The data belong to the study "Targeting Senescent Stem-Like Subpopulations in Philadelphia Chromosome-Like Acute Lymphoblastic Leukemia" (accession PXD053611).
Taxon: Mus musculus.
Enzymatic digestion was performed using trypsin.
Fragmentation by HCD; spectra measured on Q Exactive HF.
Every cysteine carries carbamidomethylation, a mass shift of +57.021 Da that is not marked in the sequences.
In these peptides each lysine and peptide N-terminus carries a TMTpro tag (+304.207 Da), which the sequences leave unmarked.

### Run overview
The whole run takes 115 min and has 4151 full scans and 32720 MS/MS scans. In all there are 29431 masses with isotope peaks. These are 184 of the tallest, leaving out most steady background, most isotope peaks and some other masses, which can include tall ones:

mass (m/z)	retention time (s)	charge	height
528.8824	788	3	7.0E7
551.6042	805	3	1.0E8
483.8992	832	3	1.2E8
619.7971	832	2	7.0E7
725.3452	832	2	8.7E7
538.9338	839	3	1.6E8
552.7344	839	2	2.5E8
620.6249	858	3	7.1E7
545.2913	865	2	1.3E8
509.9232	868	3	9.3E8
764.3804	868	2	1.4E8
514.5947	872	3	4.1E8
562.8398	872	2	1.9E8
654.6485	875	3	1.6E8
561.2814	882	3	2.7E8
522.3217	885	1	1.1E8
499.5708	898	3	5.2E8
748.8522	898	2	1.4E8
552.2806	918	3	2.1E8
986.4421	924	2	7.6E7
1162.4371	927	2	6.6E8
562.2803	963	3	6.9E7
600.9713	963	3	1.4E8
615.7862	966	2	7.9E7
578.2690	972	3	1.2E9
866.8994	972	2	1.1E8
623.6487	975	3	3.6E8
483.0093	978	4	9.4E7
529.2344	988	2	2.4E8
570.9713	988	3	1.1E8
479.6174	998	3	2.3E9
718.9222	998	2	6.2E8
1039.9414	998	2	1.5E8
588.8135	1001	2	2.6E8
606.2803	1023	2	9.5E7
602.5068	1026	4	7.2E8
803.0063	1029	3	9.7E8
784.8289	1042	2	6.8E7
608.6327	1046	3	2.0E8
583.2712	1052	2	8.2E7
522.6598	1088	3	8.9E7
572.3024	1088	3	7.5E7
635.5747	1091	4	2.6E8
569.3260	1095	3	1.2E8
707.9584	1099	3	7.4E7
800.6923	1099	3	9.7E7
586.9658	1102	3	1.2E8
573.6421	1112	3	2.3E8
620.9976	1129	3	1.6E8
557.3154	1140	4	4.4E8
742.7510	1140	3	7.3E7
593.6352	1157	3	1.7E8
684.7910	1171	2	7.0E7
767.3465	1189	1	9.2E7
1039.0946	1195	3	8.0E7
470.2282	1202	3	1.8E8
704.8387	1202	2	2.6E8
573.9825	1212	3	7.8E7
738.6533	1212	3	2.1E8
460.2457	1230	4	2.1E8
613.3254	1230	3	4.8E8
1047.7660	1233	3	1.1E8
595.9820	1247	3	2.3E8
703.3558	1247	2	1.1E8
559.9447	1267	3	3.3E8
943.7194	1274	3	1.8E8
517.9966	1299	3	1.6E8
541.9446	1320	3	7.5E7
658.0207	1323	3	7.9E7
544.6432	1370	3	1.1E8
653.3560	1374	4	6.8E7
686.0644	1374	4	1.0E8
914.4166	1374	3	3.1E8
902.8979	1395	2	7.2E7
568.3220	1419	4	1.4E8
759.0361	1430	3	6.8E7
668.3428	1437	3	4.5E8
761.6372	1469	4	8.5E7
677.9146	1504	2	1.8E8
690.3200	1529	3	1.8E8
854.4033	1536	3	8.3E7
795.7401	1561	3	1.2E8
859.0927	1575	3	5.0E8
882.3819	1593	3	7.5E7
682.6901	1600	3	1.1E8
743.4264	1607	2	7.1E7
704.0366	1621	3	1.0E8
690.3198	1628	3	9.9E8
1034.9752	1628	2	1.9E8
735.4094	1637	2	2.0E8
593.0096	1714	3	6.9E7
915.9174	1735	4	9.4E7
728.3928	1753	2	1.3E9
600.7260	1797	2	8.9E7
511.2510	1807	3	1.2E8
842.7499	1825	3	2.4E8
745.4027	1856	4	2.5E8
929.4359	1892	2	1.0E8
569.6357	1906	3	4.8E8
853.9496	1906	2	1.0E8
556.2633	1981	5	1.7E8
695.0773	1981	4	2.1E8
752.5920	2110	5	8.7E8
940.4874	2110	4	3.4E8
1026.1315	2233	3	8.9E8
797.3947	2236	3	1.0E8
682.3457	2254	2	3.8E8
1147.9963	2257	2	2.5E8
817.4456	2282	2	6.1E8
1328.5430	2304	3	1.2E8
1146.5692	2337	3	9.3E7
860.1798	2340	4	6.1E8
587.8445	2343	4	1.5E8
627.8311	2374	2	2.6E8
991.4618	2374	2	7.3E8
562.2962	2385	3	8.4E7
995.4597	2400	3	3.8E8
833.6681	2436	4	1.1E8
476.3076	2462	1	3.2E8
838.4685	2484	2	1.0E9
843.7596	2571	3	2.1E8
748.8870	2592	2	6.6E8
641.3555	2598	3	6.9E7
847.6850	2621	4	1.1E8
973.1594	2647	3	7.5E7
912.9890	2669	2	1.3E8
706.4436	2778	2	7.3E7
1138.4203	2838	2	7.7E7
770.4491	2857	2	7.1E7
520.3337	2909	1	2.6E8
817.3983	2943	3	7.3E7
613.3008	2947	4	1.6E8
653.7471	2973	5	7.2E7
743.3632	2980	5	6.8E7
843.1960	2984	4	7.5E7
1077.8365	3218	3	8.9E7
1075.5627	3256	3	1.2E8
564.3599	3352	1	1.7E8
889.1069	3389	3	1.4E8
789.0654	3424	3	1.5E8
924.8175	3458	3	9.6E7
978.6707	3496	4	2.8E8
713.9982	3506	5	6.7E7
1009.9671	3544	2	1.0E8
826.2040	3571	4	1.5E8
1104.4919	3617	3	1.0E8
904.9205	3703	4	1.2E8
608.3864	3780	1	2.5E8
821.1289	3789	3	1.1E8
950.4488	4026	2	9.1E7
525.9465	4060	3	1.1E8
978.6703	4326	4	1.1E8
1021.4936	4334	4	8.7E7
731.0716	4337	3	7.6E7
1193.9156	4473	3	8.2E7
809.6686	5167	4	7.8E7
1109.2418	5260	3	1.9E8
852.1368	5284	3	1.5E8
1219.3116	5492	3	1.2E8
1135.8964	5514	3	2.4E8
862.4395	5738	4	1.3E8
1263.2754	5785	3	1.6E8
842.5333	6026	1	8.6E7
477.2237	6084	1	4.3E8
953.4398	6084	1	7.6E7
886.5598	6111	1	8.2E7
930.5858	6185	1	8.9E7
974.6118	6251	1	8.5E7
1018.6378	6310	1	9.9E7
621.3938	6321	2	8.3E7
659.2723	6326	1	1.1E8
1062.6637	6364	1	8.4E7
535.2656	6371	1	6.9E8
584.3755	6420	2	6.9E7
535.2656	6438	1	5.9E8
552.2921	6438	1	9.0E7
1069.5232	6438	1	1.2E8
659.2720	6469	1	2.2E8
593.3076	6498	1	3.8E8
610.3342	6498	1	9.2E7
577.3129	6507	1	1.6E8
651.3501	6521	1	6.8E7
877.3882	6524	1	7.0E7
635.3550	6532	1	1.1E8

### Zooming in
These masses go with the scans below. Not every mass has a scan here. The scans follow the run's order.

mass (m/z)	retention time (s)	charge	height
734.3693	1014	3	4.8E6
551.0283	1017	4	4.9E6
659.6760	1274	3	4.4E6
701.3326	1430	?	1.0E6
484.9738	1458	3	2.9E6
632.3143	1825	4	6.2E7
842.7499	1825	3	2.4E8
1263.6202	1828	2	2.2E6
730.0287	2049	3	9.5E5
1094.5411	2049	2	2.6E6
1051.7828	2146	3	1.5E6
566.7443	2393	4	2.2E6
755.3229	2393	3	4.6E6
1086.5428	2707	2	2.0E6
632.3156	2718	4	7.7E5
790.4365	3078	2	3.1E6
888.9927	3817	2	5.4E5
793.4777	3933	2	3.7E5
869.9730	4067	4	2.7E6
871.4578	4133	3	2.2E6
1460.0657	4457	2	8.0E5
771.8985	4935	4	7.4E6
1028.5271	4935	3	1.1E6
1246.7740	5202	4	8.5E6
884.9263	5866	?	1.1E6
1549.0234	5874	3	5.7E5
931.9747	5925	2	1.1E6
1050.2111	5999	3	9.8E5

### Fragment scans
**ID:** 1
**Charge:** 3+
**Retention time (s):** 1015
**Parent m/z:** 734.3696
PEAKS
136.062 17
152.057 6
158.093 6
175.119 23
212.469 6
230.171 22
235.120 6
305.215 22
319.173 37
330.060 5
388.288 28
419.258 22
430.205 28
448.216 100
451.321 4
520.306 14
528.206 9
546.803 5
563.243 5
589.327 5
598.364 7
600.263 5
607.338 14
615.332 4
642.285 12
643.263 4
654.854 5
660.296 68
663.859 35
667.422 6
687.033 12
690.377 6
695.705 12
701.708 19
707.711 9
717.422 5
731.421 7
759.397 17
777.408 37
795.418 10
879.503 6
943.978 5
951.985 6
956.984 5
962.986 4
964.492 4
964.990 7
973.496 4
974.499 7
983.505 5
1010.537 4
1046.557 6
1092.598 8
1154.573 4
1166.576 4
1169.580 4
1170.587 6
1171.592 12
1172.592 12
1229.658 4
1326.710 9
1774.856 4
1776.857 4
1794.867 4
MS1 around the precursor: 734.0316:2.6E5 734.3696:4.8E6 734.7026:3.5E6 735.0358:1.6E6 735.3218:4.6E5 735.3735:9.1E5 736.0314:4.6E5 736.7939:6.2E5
Interpretation: NTSTS[Phospho]PHKPDEGSR, probability 90%; NTST[Phospho]SPHKPDEGSR, probability 10%
Labelled peaks under the best match: 158.09: y1-NH3; 175.12: y1; 235.12: int PH; 305.22: cleaved tag; 319.17: y3; 419.26: b1; 430.21: y4-H2O; 448.22: y4; 520.31: b2; 546.80: y7++; 563.24: y5; 589.33: b3-H2O; 607.34: b3; 615.33: y8++; 642.29: y6-H2O; 643.26: y6-NH3; 654.85: y9-H2O++; 660.30: y6; 663.86: y9++; 667.42: int PHK; 690.38: b4-H2O; 701.71: parent-H3PO4+++; 777.41: b5-H3PO4; 879.50: int PHKPD; 1092.60: y7; 1229.66: y8; 1326.71: y9

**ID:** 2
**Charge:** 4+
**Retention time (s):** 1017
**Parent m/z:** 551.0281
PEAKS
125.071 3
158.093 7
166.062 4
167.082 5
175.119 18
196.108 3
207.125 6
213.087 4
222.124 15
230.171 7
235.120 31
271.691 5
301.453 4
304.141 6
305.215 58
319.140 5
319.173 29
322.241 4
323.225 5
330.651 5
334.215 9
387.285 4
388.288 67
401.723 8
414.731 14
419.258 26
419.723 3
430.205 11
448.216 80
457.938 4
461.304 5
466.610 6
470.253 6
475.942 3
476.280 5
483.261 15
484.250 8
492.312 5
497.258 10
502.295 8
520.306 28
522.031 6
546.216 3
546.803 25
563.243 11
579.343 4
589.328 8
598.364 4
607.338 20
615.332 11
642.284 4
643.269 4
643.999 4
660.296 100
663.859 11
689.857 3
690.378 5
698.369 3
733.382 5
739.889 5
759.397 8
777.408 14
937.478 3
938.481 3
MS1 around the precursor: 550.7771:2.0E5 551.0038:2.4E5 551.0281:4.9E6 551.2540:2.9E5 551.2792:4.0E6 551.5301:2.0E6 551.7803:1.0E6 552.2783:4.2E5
Same neutral mass as scan 1, at another charge and at about the same time. The peaks in common include that scan's y1, y3, y4, y5, y6, y7++, y8++ and y9++.
Interpretation: NTSTS[Phospho]PHKPDEGSR, probability 95%
Labelled peaks: 158.09: y1-NH3; 175.12: y1; 207.13: int PH-CO; 213.09: int PD; 235.12: int PH; 305.22: cleaved tag; 319.17: y3; 330.65: y6++; 419.26: b1; 430.21: y4-H2O; 448.22: y4; 492.31: a2; 502.30: b2-H2O; 520.31: b2; 546.22: y5-NH3; 546.80: y7++; 563.24: y5; 579.34: a3; 589.33: b3-H2O; 607.34: b3; 615.33: y8++; 642.28: y6-H2O; 643.27: y6-NH3; 660.30: y6; 663.86: y9++; 690.38: b4-H2O; 698.37: y10-H3PO4++; 777.41: b5-H3PO4

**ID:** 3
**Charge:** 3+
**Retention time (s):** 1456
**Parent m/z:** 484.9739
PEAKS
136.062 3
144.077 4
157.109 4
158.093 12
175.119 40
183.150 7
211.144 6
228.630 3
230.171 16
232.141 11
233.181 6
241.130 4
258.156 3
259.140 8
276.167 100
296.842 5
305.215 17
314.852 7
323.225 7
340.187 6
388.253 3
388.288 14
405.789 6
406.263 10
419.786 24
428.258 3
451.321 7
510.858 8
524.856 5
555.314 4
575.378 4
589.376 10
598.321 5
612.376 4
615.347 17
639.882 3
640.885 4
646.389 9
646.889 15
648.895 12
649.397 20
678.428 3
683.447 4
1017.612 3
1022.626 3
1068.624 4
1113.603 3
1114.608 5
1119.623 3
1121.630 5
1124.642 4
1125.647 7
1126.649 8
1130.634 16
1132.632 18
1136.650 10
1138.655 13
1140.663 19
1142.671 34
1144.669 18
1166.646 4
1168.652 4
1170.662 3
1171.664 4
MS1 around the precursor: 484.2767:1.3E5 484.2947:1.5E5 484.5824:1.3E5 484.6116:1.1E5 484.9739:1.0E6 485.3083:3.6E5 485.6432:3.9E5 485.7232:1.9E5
Interpretation: TKPLETR, probability 99%
Labelled peaks: 157.11: y1-H2O; 158.09: y1-NH3; 175.12: y1; 258.16: y2-H2O; 259.14: y2-NH3; 276.17: y2; 305.22: cleaved tag; 340.19: int PLE; 406.26: b1; 419.79: b2++; 524.86: b4++; 589.38: b5++; 598.32: y5-NH3; 615.35: y5

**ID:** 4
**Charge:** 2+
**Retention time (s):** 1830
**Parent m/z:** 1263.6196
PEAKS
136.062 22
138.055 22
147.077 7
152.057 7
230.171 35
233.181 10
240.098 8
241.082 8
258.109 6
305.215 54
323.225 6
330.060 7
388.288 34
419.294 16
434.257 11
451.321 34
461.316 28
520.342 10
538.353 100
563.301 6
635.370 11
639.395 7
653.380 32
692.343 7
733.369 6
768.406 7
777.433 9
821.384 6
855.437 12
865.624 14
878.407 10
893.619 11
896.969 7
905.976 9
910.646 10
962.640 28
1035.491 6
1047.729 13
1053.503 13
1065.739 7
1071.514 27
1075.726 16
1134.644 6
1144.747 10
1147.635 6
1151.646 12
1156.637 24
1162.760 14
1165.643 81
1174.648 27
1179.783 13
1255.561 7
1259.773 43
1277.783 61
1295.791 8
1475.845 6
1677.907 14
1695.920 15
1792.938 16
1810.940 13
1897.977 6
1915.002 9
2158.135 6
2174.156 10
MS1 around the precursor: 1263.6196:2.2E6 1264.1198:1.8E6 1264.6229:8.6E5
Interpretation: RKS[Phospho]LSDS[Phospho]ESDDSK, probability 90%; RKS[Phospho]LSDSES[Phospho]DDSK, probability 5%
Labelled peaks under the best match: 305.22: cleaved tag; 451.32: y1; 461.32: b1; 520.34: y2-H2O; 538.35: y2; 635.37: y3-H2O; 639.40: b6-H3PO4++; 653.38: y3; 768.41: y4; 855.44: y5; 865.62: a2; 893.62: b2; 962.64: b3-H3PO4; 1053.50: y7-H3PO4; 1075.73: b4-H3PO4; 1162.76: b5-H3PO4; 1255.56: y9-H3PO4; 1277.78: b6-H3PO4

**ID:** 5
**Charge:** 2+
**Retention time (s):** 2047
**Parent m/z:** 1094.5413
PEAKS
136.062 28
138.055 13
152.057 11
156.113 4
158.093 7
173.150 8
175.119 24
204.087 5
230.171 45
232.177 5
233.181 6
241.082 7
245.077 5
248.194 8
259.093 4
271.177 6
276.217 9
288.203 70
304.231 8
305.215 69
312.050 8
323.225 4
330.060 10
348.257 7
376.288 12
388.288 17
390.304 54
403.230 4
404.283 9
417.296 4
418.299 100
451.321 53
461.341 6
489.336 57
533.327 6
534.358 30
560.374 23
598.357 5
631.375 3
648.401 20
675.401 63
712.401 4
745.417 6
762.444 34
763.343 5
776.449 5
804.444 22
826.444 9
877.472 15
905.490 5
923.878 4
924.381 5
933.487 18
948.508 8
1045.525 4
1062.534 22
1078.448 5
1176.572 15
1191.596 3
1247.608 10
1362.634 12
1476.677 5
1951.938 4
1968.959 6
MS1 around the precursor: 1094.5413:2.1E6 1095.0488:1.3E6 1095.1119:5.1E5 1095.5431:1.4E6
Interpretation: LAADEEENADNNM[Oxidation]K, probability 99%
Labelled peaks: 241.08: int EE-H2O; 245.08: int DE; 259.09: int EE; 305.22: cleaved tag; 390.30: a1; 418.30: b1; 451.32: y1; 461.34: a2; 489.34: b2; 534.36: y2-CH4SO; 560.37: b3; 598.36: y2; 648.40: y3-CH4SO; 675.40: b4; 712.40: y3; 762.44: y4-CH4SO; 776.45: a5; 804.44: b5; 826.44: y4; 877.47: y5-CH4SO; 905.49: a6; 933.49: b6; 948.51: y6-CH4SO; 1062.53: b7; 1176.57: b8; 1191.60: y8-CH4SO; 1247.61: b9; 1362.63: b10; 1476.68: b11

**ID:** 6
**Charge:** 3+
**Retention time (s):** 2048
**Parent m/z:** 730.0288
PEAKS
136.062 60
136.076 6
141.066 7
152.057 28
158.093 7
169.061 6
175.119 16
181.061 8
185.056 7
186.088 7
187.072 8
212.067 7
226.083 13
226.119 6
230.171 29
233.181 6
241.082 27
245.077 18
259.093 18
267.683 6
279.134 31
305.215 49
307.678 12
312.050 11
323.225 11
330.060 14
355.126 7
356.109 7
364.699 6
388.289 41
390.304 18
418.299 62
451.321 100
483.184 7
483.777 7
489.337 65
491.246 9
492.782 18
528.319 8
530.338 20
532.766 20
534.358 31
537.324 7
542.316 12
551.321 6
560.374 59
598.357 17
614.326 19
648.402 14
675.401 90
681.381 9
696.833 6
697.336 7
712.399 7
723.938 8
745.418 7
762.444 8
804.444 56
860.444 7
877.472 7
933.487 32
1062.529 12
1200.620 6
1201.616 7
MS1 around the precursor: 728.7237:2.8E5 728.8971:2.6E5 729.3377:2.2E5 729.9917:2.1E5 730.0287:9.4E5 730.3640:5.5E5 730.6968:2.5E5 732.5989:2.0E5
Same neutral mass as scan 5, at another charge and at about the same time. Shared peaks include scan 5's b3, b4, b5, b6, b7, y1, y2 and y3.
Interpretation: LAADEEENADNNM[Oxidation]K, probability 99%
Labelled peaks: 158.09: int NA-CO; 186.09: int NA; 187.07: int AD; 241.08: int EE-H2O; 245.08: int DE; 259.09: int EE; 305.22: cleaved tag; 390.30: a1; 418.30: b1; 451.32: y1; 489.34: b2; 534.36: y2-CH4SO; 560.37: b3; 598.36: y2; 648.40: y3-CH4SO; 675.40: b4; 712.40: y3; 762.44: y4-CH4SO; 804.44: b5; 877.47: y5-CH4SO; 933.49: b6; 1062.53: b7

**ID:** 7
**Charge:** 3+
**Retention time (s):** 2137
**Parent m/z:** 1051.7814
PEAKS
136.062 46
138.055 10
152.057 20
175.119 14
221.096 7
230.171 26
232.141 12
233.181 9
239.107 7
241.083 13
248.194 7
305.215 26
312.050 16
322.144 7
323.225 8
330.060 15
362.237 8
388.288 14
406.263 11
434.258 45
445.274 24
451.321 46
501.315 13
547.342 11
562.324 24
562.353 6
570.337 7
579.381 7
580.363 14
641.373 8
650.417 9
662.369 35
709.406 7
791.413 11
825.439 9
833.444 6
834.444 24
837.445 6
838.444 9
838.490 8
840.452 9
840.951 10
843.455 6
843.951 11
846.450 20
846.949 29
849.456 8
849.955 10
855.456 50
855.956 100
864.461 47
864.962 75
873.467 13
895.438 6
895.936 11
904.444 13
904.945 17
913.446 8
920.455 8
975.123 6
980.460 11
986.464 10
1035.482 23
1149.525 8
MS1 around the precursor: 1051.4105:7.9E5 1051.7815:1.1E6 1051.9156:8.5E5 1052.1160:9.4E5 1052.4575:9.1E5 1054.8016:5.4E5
Interpretation: ELDEEDNSS[Phospho]S[Phospho]SEEDRESTAQK, probability 20%; ELDEEDNS[Phospho]S[Phospho]SSEEDRESTAQK, probability 15%; ELDEEDNS[Phospho]SS[Phospho]SEEDRESTAQK, probability 15%; ELDEEDNSSS[Phospho]S[Phospho]EEDRESTAQK, probability 15%; another sequence or form, probability 35%
Labelled peaks under the best match: 305.22: cleaved tag; 406.26: a1; 434.26: b1; 451.32: y1; 547.34: b2; 562.32: y7++; 562.35: y2-NH3; 579.38: y2; 650.42: y3; 662.37: b3; 791.41: b4; 838.49: y5; 920.46: b5; 1035.48: b6; 1149.53: b7

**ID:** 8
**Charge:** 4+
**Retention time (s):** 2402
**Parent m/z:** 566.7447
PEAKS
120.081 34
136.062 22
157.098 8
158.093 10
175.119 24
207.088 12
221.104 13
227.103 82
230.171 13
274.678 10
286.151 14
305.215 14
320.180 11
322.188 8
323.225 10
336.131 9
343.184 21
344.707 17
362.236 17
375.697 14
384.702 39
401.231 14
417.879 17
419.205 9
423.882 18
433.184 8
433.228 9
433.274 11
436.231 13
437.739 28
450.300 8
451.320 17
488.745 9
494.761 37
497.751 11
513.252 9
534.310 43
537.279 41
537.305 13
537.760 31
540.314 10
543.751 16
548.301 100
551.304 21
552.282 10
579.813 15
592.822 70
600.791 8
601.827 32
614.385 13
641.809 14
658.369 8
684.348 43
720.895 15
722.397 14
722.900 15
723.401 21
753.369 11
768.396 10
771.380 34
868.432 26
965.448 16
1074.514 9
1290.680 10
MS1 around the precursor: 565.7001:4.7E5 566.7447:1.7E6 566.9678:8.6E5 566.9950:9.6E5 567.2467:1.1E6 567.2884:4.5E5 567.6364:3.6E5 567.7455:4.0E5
Interpretation: GADHT[Phospho]PEHS[Phospho]PSFTNFR, probability 99%
Labelled peaks: 120.08: imm F; 158.09: y1-NH3; 175.12: y1; 305.22: cleaved tag; 322.19: y2; 343.18: b4++; 362.24: b1; 384.70: b5-H3PO4++; 419.21: y3-NH3; 433.23: b6-H3PO4++; 433.27: b2; 436.23: y3; 497.75: b7-H3PO4++; 537.28: y4; 537.76: y9-H3PO4++; 548.30: b3; 684.35: y5; 753.37: y6-H2O; 768.40: b5-H3PO4; 771.38: y6; 868.43: y7; 1074.51: y9-H3PO4

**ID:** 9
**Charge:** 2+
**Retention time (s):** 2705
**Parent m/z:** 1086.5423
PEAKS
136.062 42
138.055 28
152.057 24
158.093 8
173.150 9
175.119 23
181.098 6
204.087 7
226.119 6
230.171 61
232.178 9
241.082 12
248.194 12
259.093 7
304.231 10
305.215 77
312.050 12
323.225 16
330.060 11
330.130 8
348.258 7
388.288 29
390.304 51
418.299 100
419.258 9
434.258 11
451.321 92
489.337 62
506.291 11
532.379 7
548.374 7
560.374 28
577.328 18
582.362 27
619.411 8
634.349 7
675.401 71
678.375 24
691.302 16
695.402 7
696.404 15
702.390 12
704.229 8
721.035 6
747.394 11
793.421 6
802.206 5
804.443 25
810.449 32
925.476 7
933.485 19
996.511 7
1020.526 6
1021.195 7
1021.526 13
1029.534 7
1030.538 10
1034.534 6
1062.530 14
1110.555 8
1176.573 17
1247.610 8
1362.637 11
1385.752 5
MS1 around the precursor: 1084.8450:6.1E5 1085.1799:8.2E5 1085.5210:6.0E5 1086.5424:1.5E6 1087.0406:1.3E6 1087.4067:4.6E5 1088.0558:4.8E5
Against scan 6, this peptide measures about 15.99 Da lighter. Shared peaks include that scan's b1, b2, b3, b4, b5, b6, b7 and y1. Shifted by that mass: that scan's y2 to 582.36, y3 to 696.40.
Interpretation: LAADEEENADNNMK, probability 99%
Labelled peaks: 241.08: int EE-H2O; 259.09: int EE; 305.22: cleaved tag; 390.30: a1; 418.30: b1; 451.32: y1; 489.34: b2; 532.38: a3; 560.37: b3; 582.36: y2; 675.40: b4; 696.40: y3; 793.42: y4-NH3; 804.44: b5; 810.45: y4; 925.48: y5; 933.49: b6; 996.51: y6; 1034.53: a7; 1062.53: b7; 1110.56: y7; 1176.57: b8; 1247.61: b9; 1362.64: b10

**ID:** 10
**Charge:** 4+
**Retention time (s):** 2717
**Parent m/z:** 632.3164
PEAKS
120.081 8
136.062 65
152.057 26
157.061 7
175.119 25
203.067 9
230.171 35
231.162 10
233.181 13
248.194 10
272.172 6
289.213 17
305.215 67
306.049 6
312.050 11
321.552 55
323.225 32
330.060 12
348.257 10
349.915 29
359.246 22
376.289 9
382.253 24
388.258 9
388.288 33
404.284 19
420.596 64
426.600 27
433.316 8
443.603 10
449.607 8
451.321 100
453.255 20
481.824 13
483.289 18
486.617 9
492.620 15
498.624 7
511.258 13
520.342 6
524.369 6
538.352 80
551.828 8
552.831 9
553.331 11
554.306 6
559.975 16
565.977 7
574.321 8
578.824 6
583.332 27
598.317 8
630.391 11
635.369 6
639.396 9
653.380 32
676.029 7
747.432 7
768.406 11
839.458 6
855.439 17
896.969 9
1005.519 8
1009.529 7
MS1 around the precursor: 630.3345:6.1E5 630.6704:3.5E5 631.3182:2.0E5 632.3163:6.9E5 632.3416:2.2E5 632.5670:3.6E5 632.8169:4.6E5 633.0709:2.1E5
Interpretation: RKS[Phospho]LSDS[Phospho]ESDDSK, probability 50%; RKS[Phospho]LSDSES[Phospho]DDSK, probability 35%; RKS[Phospho]LS[Phospho]DSESDDSK, probability 5%
Labelled peaks under the best match: 231.16: b1++; 305.22: cleaved tag; 451.32: y1; 481.82: b3-H3PO4++; 520.34: y2-H2O; 538.35: y2; 635.37: y3-H2O; 639.40: b6-H3PO4++; 653.38: y3; 768.41: y4; 855.44: y5

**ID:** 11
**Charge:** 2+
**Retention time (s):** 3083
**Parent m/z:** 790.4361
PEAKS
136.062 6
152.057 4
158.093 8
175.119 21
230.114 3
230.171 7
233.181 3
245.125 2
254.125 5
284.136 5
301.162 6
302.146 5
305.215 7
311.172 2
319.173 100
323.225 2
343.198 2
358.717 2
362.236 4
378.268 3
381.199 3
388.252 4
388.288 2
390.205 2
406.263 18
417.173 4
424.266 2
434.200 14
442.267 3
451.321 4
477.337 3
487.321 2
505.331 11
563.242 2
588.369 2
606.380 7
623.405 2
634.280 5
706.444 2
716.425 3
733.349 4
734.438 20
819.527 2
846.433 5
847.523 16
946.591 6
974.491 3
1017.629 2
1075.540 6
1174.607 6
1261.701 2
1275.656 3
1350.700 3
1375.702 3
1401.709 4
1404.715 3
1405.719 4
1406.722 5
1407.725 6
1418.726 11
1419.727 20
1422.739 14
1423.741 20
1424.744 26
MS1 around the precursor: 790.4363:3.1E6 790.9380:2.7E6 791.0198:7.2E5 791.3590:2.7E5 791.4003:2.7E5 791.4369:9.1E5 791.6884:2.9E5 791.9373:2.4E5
Interpretation: TVTQLVAEDGSR, probability 99%
Labelled peaks: 158.09: y1-NH3; 175.12: y1; 230.11: int TQ; 245.13: y2-NH3; 301.16: y3-H2O; 302.15: y3-NH3; 305.22: cleaved tag; 319.17: y3; 343.20: int TQL; 378.27: a1; 406.26: b1; 417.17: y4-NH3; 434.20: y4; 442.27: int VTQL; 477.34: a2; 487.32: b2-H2O; 505.33: b2; 563.24: y5; 588.37: b3-H2O; 606.38: b3; 634.28: y6; 706.44: a4; 716.43: b4-H2O; 733.35: y7; 734.44: b4; 819.53: a5; 846.43: y8; 847.52: b5; 946.59: b6; 974.49: y9; 1017.63: b7; 1075.54: y10; 1174.61: y11; 1261.70: b9

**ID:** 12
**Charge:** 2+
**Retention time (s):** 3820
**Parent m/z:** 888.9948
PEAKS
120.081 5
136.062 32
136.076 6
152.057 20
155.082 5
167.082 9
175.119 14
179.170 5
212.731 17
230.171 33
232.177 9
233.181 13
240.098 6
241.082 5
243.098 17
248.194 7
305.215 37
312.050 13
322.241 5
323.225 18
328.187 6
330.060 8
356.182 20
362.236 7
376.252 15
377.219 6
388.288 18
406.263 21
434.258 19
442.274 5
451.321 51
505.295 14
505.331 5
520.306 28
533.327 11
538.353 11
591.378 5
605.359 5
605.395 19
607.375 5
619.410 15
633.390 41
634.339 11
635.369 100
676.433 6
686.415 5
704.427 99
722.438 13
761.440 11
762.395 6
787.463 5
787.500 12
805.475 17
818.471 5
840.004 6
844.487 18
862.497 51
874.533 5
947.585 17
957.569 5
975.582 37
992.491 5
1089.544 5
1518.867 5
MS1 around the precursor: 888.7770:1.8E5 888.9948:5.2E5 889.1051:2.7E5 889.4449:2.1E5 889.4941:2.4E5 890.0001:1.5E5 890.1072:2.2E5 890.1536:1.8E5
Interpretation: TNLATGLPS[Phospho]SK, probability 95%
Labelled peaks: 305.22: cleaved tag; 406.26: b1; 451.32: y1; 520.31: b2; 538.35: y2; 605.40: a3; 607.38: y3-H3PO4; 633.39: b3; 676.43: a4; 686.42: b4-H2O; 704.43: b4; 787.46: b5-H2O; 805.48: b5; 840.00: parent-H3PO4++; 844.49: b6-H2O; 862.50: b6; 874.53: y6-H3PO4; 947.59: a7; 957.57: b7-H2O; 975.58: b7

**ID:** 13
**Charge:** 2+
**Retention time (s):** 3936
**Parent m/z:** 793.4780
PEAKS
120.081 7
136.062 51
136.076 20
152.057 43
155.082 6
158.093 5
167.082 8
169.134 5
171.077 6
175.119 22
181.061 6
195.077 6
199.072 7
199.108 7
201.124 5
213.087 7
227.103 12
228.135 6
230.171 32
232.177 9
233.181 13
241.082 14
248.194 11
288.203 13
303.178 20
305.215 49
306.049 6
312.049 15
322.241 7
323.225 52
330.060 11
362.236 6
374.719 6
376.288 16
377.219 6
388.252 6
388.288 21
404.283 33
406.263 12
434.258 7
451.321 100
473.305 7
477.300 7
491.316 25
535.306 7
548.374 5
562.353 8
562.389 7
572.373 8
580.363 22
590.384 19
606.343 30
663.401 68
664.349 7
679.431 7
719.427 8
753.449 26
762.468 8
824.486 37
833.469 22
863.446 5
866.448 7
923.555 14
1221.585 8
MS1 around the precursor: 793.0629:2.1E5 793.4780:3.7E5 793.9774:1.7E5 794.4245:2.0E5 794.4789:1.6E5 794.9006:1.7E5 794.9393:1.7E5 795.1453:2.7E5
Interpretation: VSVYAVPDK, probability 99%
Labelled peaks: 136.08: imm Y; 305.22: cleaved tag; 376.29: a1; 404.28: b1; 451.32: y1; 473.31: b2-H2O; 491.32: b2; 562.39: a3; 572.37: b3-H2O; 590.38: b3; 663.40: y3; 753.45: b4; 762.47: y4; 824.49: b5; 923.56: b6

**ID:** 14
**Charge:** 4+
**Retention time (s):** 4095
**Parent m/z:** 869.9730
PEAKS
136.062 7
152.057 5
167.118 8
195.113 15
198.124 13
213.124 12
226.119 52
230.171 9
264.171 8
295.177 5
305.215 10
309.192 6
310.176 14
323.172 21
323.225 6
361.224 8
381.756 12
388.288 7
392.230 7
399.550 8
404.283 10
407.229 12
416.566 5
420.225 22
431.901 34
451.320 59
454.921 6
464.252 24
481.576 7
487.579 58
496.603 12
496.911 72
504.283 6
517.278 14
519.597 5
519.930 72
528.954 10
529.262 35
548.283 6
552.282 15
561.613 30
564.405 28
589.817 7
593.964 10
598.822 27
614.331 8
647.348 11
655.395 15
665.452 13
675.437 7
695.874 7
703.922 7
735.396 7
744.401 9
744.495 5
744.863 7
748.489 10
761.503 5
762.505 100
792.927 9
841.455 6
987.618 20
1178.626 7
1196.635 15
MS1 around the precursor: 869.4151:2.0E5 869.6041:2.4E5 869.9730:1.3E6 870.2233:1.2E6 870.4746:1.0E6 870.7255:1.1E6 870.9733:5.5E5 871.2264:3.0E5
Interpretation: VISHDRDS[Phospho]PPPPPPPPPPPQPQPTLK, probability 60%; VIS[Phospho]HDRDSPPPPPPPPPPPQPQPTLK, probability 40%
Labelled peaks under the best match: 167.12: int PP-CO; 195.11: int PP; 198.12: int PQ-CO; 226.12: int PQ; 305.22: cleaved tag; 323.17: int PPQ; 381.76: y4++; 404.28: b1; 420.23: int PPPQ; 451.32: y1; 496.91: b10+++; 517.28: int PPPPQ; 529.26: b11+++; 548.28: int PPQPQ; 561.61: b12+++; 564.41: y2; 593.96: b13+++; 598.82: b8-H3PO4++; 614.33: int PPPPPQ; 647.35: b9-H3PO4++; 655.40: y9++; 665.45: y3; 695.87: b10-H3PO4++; 703.92: y10++; 744.40: b11-H3PO4++; 744.50: y4-H2O; 744.86: b10++; 762.51: y4; 792.93: b12-H3PO4++; 841.46: b13-H3PO4++; 987.62: y6; 1196.64: b8-H3PO4

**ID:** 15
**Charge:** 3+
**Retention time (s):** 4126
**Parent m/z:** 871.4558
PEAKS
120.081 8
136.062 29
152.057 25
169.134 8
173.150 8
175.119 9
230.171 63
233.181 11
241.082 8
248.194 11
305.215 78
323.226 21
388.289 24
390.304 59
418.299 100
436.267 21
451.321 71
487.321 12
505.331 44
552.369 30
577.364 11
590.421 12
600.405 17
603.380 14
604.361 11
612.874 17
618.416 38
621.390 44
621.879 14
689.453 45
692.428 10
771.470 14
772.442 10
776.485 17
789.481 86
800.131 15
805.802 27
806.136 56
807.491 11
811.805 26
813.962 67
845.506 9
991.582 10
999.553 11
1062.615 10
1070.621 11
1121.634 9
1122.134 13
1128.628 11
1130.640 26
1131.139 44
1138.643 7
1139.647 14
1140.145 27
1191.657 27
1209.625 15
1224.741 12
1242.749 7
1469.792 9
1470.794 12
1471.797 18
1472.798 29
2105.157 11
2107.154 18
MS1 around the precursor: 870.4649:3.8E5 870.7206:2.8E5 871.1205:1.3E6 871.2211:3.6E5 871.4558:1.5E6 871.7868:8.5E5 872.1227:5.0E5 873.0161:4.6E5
Interpretation: ISLASSQAEPVRT[Phospho]PAS[Phospho]TK via the M+1 peak, probability 95%
Labelled peaks: 305.22: cleaved tag; 390.30: a1; 418.30: b1; 451.32: y1; 487.32: b2-H2O; 505.33: b2; 552.37: y2; 590.42: a3; 600.41: b3-H2O; 618.42: b3; 621.39: y3-H3PO4; 689.45: b4; 692.43: y4-H3PO4; 772.44: b12++; 776.49: b5; 789.48: y5-H3PO4; 813.96: b13-H3PO4++; 845.51: b6-H2O; 991.58: b7; 1062.62: b8; 1191.66: b9

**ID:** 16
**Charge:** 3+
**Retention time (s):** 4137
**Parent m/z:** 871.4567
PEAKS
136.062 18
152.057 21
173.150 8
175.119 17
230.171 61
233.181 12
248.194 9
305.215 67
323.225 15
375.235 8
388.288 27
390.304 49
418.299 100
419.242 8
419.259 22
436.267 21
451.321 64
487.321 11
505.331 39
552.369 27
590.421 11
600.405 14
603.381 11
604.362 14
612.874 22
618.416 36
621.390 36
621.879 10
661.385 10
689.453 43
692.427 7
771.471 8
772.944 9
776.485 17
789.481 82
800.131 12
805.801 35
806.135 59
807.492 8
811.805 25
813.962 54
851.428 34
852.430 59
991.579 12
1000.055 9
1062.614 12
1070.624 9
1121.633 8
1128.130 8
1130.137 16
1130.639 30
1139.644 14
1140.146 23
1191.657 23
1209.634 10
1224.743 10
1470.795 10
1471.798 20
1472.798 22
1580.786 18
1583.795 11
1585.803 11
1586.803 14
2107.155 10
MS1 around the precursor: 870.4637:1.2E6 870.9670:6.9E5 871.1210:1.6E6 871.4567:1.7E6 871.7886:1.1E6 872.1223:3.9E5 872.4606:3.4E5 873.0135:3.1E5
Interpretation: ISLASSQAEPVRT[Phospho]PAS[Phospho]TK via the M+1 peak, probability 95%
Labelled peaks: 305.22: cleaved tag; 390.30: a1; 418.30: b1; 451.32: y1; 487.32: b2-H2O; 505.33: b2; 552.37: y2; 590.42: a3; 600.41: b3-H2O; 618.42: b3; 621.39: y3-H3PO4; 689.45: b4; 692.43: y4-H3PO4; 776.49: b5; 789.48: y5-H3PO4; 813.96: b13-H3PO4++; 991.58: b7; 1062.61: b8; 1191.66: b9

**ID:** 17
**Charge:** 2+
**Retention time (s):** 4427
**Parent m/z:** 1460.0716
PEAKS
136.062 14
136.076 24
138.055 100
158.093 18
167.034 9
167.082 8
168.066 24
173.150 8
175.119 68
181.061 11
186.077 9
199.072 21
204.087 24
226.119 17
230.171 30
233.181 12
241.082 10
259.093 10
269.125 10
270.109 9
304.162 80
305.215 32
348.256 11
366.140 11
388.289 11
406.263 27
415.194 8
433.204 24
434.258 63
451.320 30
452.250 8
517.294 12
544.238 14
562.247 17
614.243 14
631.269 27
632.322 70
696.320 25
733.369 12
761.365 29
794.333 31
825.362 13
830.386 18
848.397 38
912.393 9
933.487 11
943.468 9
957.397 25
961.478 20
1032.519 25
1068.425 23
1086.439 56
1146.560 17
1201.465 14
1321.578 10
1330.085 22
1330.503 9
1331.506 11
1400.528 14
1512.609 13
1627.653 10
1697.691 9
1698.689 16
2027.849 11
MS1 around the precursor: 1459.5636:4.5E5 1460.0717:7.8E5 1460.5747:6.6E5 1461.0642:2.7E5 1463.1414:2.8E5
Interpretation: no confident match

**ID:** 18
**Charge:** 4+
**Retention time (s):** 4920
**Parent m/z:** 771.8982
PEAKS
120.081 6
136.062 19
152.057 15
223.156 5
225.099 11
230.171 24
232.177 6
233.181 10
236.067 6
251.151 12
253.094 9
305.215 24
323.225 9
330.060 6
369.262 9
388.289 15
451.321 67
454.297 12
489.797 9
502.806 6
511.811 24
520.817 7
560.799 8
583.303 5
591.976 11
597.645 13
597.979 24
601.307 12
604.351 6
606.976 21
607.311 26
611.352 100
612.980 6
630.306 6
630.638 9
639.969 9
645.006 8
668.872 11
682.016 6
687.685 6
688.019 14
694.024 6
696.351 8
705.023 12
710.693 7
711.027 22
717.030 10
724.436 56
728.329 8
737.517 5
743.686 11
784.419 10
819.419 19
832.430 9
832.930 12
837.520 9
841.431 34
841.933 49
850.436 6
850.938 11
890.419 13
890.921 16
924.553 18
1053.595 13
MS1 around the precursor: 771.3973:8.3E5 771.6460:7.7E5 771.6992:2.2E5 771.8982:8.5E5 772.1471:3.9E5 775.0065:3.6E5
Interpretation: KTS[Phospho]DANETEDHLESLICK via the M+2 peak, probability 80%; KT[Phospho]SDANETEDHLESLICK via the M+2 peak, probability 20%
Labelled peaks under the best match: 305.22: cleaved tag; 369.26: b1++; 451.32: y1; 454.30: b3-H3PO4++; 511.81: b4-H3PO4++; 560.80: b4++; 604.35: b6-H3PO4++; 611.35: y2; 668.87: b7-H3PO4++; 724.44: y3; 737.52: b1; 837.52: y4; 841.43: b10-H3PO4++; 841.93: b10-H3PO4++ isotope; 890.42: b10++; 890.92: b10++ isotope; 924.55: y5; 1053.60: y6

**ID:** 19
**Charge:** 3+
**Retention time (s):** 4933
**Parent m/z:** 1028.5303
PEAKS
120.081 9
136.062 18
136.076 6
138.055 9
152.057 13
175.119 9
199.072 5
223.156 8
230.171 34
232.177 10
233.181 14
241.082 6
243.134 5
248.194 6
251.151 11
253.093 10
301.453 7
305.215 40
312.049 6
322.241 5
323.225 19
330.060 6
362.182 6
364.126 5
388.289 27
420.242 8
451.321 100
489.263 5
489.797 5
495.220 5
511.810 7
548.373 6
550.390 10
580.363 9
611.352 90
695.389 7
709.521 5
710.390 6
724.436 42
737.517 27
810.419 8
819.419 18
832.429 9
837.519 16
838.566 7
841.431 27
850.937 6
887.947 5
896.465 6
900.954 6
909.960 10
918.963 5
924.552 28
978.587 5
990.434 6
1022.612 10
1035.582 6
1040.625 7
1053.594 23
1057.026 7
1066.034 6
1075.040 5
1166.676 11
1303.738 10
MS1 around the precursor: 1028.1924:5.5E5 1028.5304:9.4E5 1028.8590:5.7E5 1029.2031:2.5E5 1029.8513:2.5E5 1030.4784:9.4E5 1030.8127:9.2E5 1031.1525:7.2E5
Interpretation: KTS[Phospho]DANETEDHLESLICK via the M+1 peak, probability 80%; KTSDANET[Phospho]EDHLESLICK via the M+1 peak, probability 15%
Labelled peaks under the best match: 223.16: int HL-CO; 243.13: int LE; 251.15: int HL; 253.09: int DH; 305.22: cleaved tag; 451.32: y1; 495.22: int EDHL; 511.81: b4-H3PO4++; 611.35: y2; 709.52: a1; 724.44: y3; 737.52: b1; 837.52: y4; 838.57: b2; 841.43: b10-H3PO4++; 909.96: b11-H3PO4++; 924.55: y5; 1022.61: b4-H3PO4; 1035.58: y6-H2O; 1053.59: y6; 1166.68: y7; 1303.74: y8

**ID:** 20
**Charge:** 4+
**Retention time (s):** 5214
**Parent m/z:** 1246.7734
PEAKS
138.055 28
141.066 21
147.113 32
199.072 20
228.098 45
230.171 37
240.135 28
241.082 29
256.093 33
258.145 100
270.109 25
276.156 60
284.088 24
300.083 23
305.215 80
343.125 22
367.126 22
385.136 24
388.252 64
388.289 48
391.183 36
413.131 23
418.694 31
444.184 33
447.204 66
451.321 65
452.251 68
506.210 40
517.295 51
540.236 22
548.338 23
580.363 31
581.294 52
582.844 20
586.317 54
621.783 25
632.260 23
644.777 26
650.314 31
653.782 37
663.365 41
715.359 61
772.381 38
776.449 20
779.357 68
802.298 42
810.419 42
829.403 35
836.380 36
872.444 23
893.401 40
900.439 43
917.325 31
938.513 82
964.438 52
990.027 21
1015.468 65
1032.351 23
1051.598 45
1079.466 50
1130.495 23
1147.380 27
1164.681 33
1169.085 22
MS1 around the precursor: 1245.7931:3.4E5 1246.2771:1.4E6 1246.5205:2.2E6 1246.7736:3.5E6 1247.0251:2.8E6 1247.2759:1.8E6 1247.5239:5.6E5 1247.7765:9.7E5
Interpretation: no reliable match

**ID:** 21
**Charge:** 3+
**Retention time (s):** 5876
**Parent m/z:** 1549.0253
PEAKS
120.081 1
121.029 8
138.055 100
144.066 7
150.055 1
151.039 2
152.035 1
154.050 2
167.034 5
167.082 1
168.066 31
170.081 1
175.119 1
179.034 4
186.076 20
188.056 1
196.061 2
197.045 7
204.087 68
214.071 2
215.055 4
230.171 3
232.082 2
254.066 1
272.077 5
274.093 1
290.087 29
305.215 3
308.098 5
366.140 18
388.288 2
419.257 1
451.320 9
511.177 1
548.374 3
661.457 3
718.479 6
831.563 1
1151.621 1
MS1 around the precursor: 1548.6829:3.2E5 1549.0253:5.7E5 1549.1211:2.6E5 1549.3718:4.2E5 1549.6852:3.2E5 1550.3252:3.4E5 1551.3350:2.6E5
Interpretation: unidentified

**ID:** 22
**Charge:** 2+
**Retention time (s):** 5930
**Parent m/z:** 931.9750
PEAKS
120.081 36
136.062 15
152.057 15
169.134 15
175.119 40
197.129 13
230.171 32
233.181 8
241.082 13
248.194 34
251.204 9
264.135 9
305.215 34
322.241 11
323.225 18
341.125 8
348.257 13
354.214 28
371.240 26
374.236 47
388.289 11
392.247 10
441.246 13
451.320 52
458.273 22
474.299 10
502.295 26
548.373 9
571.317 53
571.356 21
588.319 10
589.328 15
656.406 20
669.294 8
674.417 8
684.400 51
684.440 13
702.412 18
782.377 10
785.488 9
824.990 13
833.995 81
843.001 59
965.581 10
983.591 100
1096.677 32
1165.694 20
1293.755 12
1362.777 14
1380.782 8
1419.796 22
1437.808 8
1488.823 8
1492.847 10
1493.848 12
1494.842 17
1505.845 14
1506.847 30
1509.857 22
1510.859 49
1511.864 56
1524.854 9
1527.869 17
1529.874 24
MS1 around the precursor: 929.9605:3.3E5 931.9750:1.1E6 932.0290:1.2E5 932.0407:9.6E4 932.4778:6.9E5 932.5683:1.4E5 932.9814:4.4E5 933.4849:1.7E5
Interpretation: S[Phospho]QS[Phospho]LPTTLLSPVR, probability 95%; S[Phospho]QSLPT[Phospho]TLLSPVR, probability 5%
Labelled peaks under the best match: 175.12: y1; 305.22: cleaved tag; 354.21: y3-NH3; 371.24: y3; 441.25: y4-NH3; 458.27: y4; 502.30: b2-H3PO4; 571.36: y5; 669.29: b3-H3PO4; 684.44: y6; 782.38: b4-H3PO4; 785.49: y7; 965.58: y9-H2O; 983.59: y9; 1096.68: y10; 1165.69: y11-H3PO4; 1293.76: y12-H3PO4

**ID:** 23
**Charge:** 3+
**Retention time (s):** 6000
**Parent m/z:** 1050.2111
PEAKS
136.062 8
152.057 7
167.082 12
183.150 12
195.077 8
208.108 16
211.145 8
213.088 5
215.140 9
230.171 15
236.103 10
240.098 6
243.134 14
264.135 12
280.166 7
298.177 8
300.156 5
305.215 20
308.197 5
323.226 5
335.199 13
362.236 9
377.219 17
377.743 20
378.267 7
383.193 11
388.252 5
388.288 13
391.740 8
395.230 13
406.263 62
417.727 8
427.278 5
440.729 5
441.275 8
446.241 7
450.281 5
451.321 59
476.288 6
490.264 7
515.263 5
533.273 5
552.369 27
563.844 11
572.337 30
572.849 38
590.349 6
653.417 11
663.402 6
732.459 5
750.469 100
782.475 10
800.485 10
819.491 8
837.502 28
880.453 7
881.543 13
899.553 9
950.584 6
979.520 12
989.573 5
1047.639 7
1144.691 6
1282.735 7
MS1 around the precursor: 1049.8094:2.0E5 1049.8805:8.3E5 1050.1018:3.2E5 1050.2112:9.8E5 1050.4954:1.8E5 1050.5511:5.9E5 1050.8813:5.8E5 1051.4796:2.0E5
Interpretation: TPS[Phospho]PLALEDTVELSS[Phospho]PPLSPTTK, probability 40%; TPS[Phospho]PLALEDT[Phospho]VELSSPPLSPTTK, probability 35%; TPS[Phospho]PLALEDTVELS[Phospho]SPPLSPTTK, probability 20%
Labelled peaks under the best match: 183.15: int PL-CO; 211.15: int PL; 215.14: int LE-CO; 243.13: int LE; 280.17: int PLS-H2O; 298.18: int PLS; 300.16: int PTT; 305.22: cleaved tag; 308.20: int PPL; 378.27: a1; 395.23: int PPLS; 406.26: b1; 451.32: y1; 552.37: y2; 563.84: y8-H2O++; 572.34: b3-H3PO4; 572.85: y8++; 653.42: y3; 732.46: y4-H2O; 750.47: y4; 782.48: b5-H3PO4; 819.49: y5-H2O; 837.50: y5; 880.45: b5; 950.58: y6; 1047.64: y7; 1144.69: y8

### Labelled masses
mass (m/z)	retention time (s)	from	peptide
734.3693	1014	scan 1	NTSTS[Phospho]PHKPDEGSR (site uncertain)
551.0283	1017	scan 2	NTSTS[Phospho]PHKPDEGSR
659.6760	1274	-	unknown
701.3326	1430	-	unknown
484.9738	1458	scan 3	TKPLETR
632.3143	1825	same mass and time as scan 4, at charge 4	RKS[Phospho]LSDS[Phospho]ESDDSK (site uncertain)
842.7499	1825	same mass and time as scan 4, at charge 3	RKS[Phospho]LSDS[Phospho]ESDDSK (site uncertain)
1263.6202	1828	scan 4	RKS[Phospho]LSDS[Phospho]ESDDSK (site uncertain)
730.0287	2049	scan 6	LAADEEENADNNM[Oxidation]K
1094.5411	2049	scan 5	LAADEEENADNNM[Oxidation]K
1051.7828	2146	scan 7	ELDEEDNSS[Phospho]S[Phospho]SEEDRESTAQK (only a guess)
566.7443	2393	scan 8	GADHT[Phospho]PEHS[Phospho]PSFTNFR
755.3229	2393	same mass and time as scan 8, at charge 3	GADHT[Phospho]PEHS[Phospho]PSFTNFR
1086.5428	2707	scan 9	LAADEEENADNNMK
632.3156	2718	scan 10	RKS[Phospho]LSDS[Phospho]ESDDSK (site uncertain)
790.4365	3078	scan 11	TVTQLVAEDGSR
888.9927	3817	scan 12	TNLATGLPS[Phospho]SK
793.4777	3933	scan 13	VSVYAVPDK
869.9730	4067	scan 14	VISHDRDS[Phospho]PPPPPPPPPPPQPQPTLK (site uncertain)
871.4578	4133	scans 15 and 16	ISLASSQAEPVRT[Phospho]PAS[Phospho]TK via the M+1 peak
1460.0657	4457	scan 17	unknown
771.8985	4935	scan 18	KTS[Phospho]DANETEDHLESLICK via the M+2 peak (site uncertain)
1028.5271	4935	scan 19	KTS[Phospho]DANETEDHLESLICK via the M+1 peak (site uncertain)
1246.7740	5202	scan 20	unknown
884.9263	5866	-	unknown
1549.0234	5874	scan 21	unknown
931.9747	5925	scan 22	S[Phospho]QS[Phospho]LPTTLLSPVR (site uncertain)
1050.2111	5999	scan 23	TPS[Phospho]PLALEDTVELSS[Phospho]PPLSPTTK (site uncertain)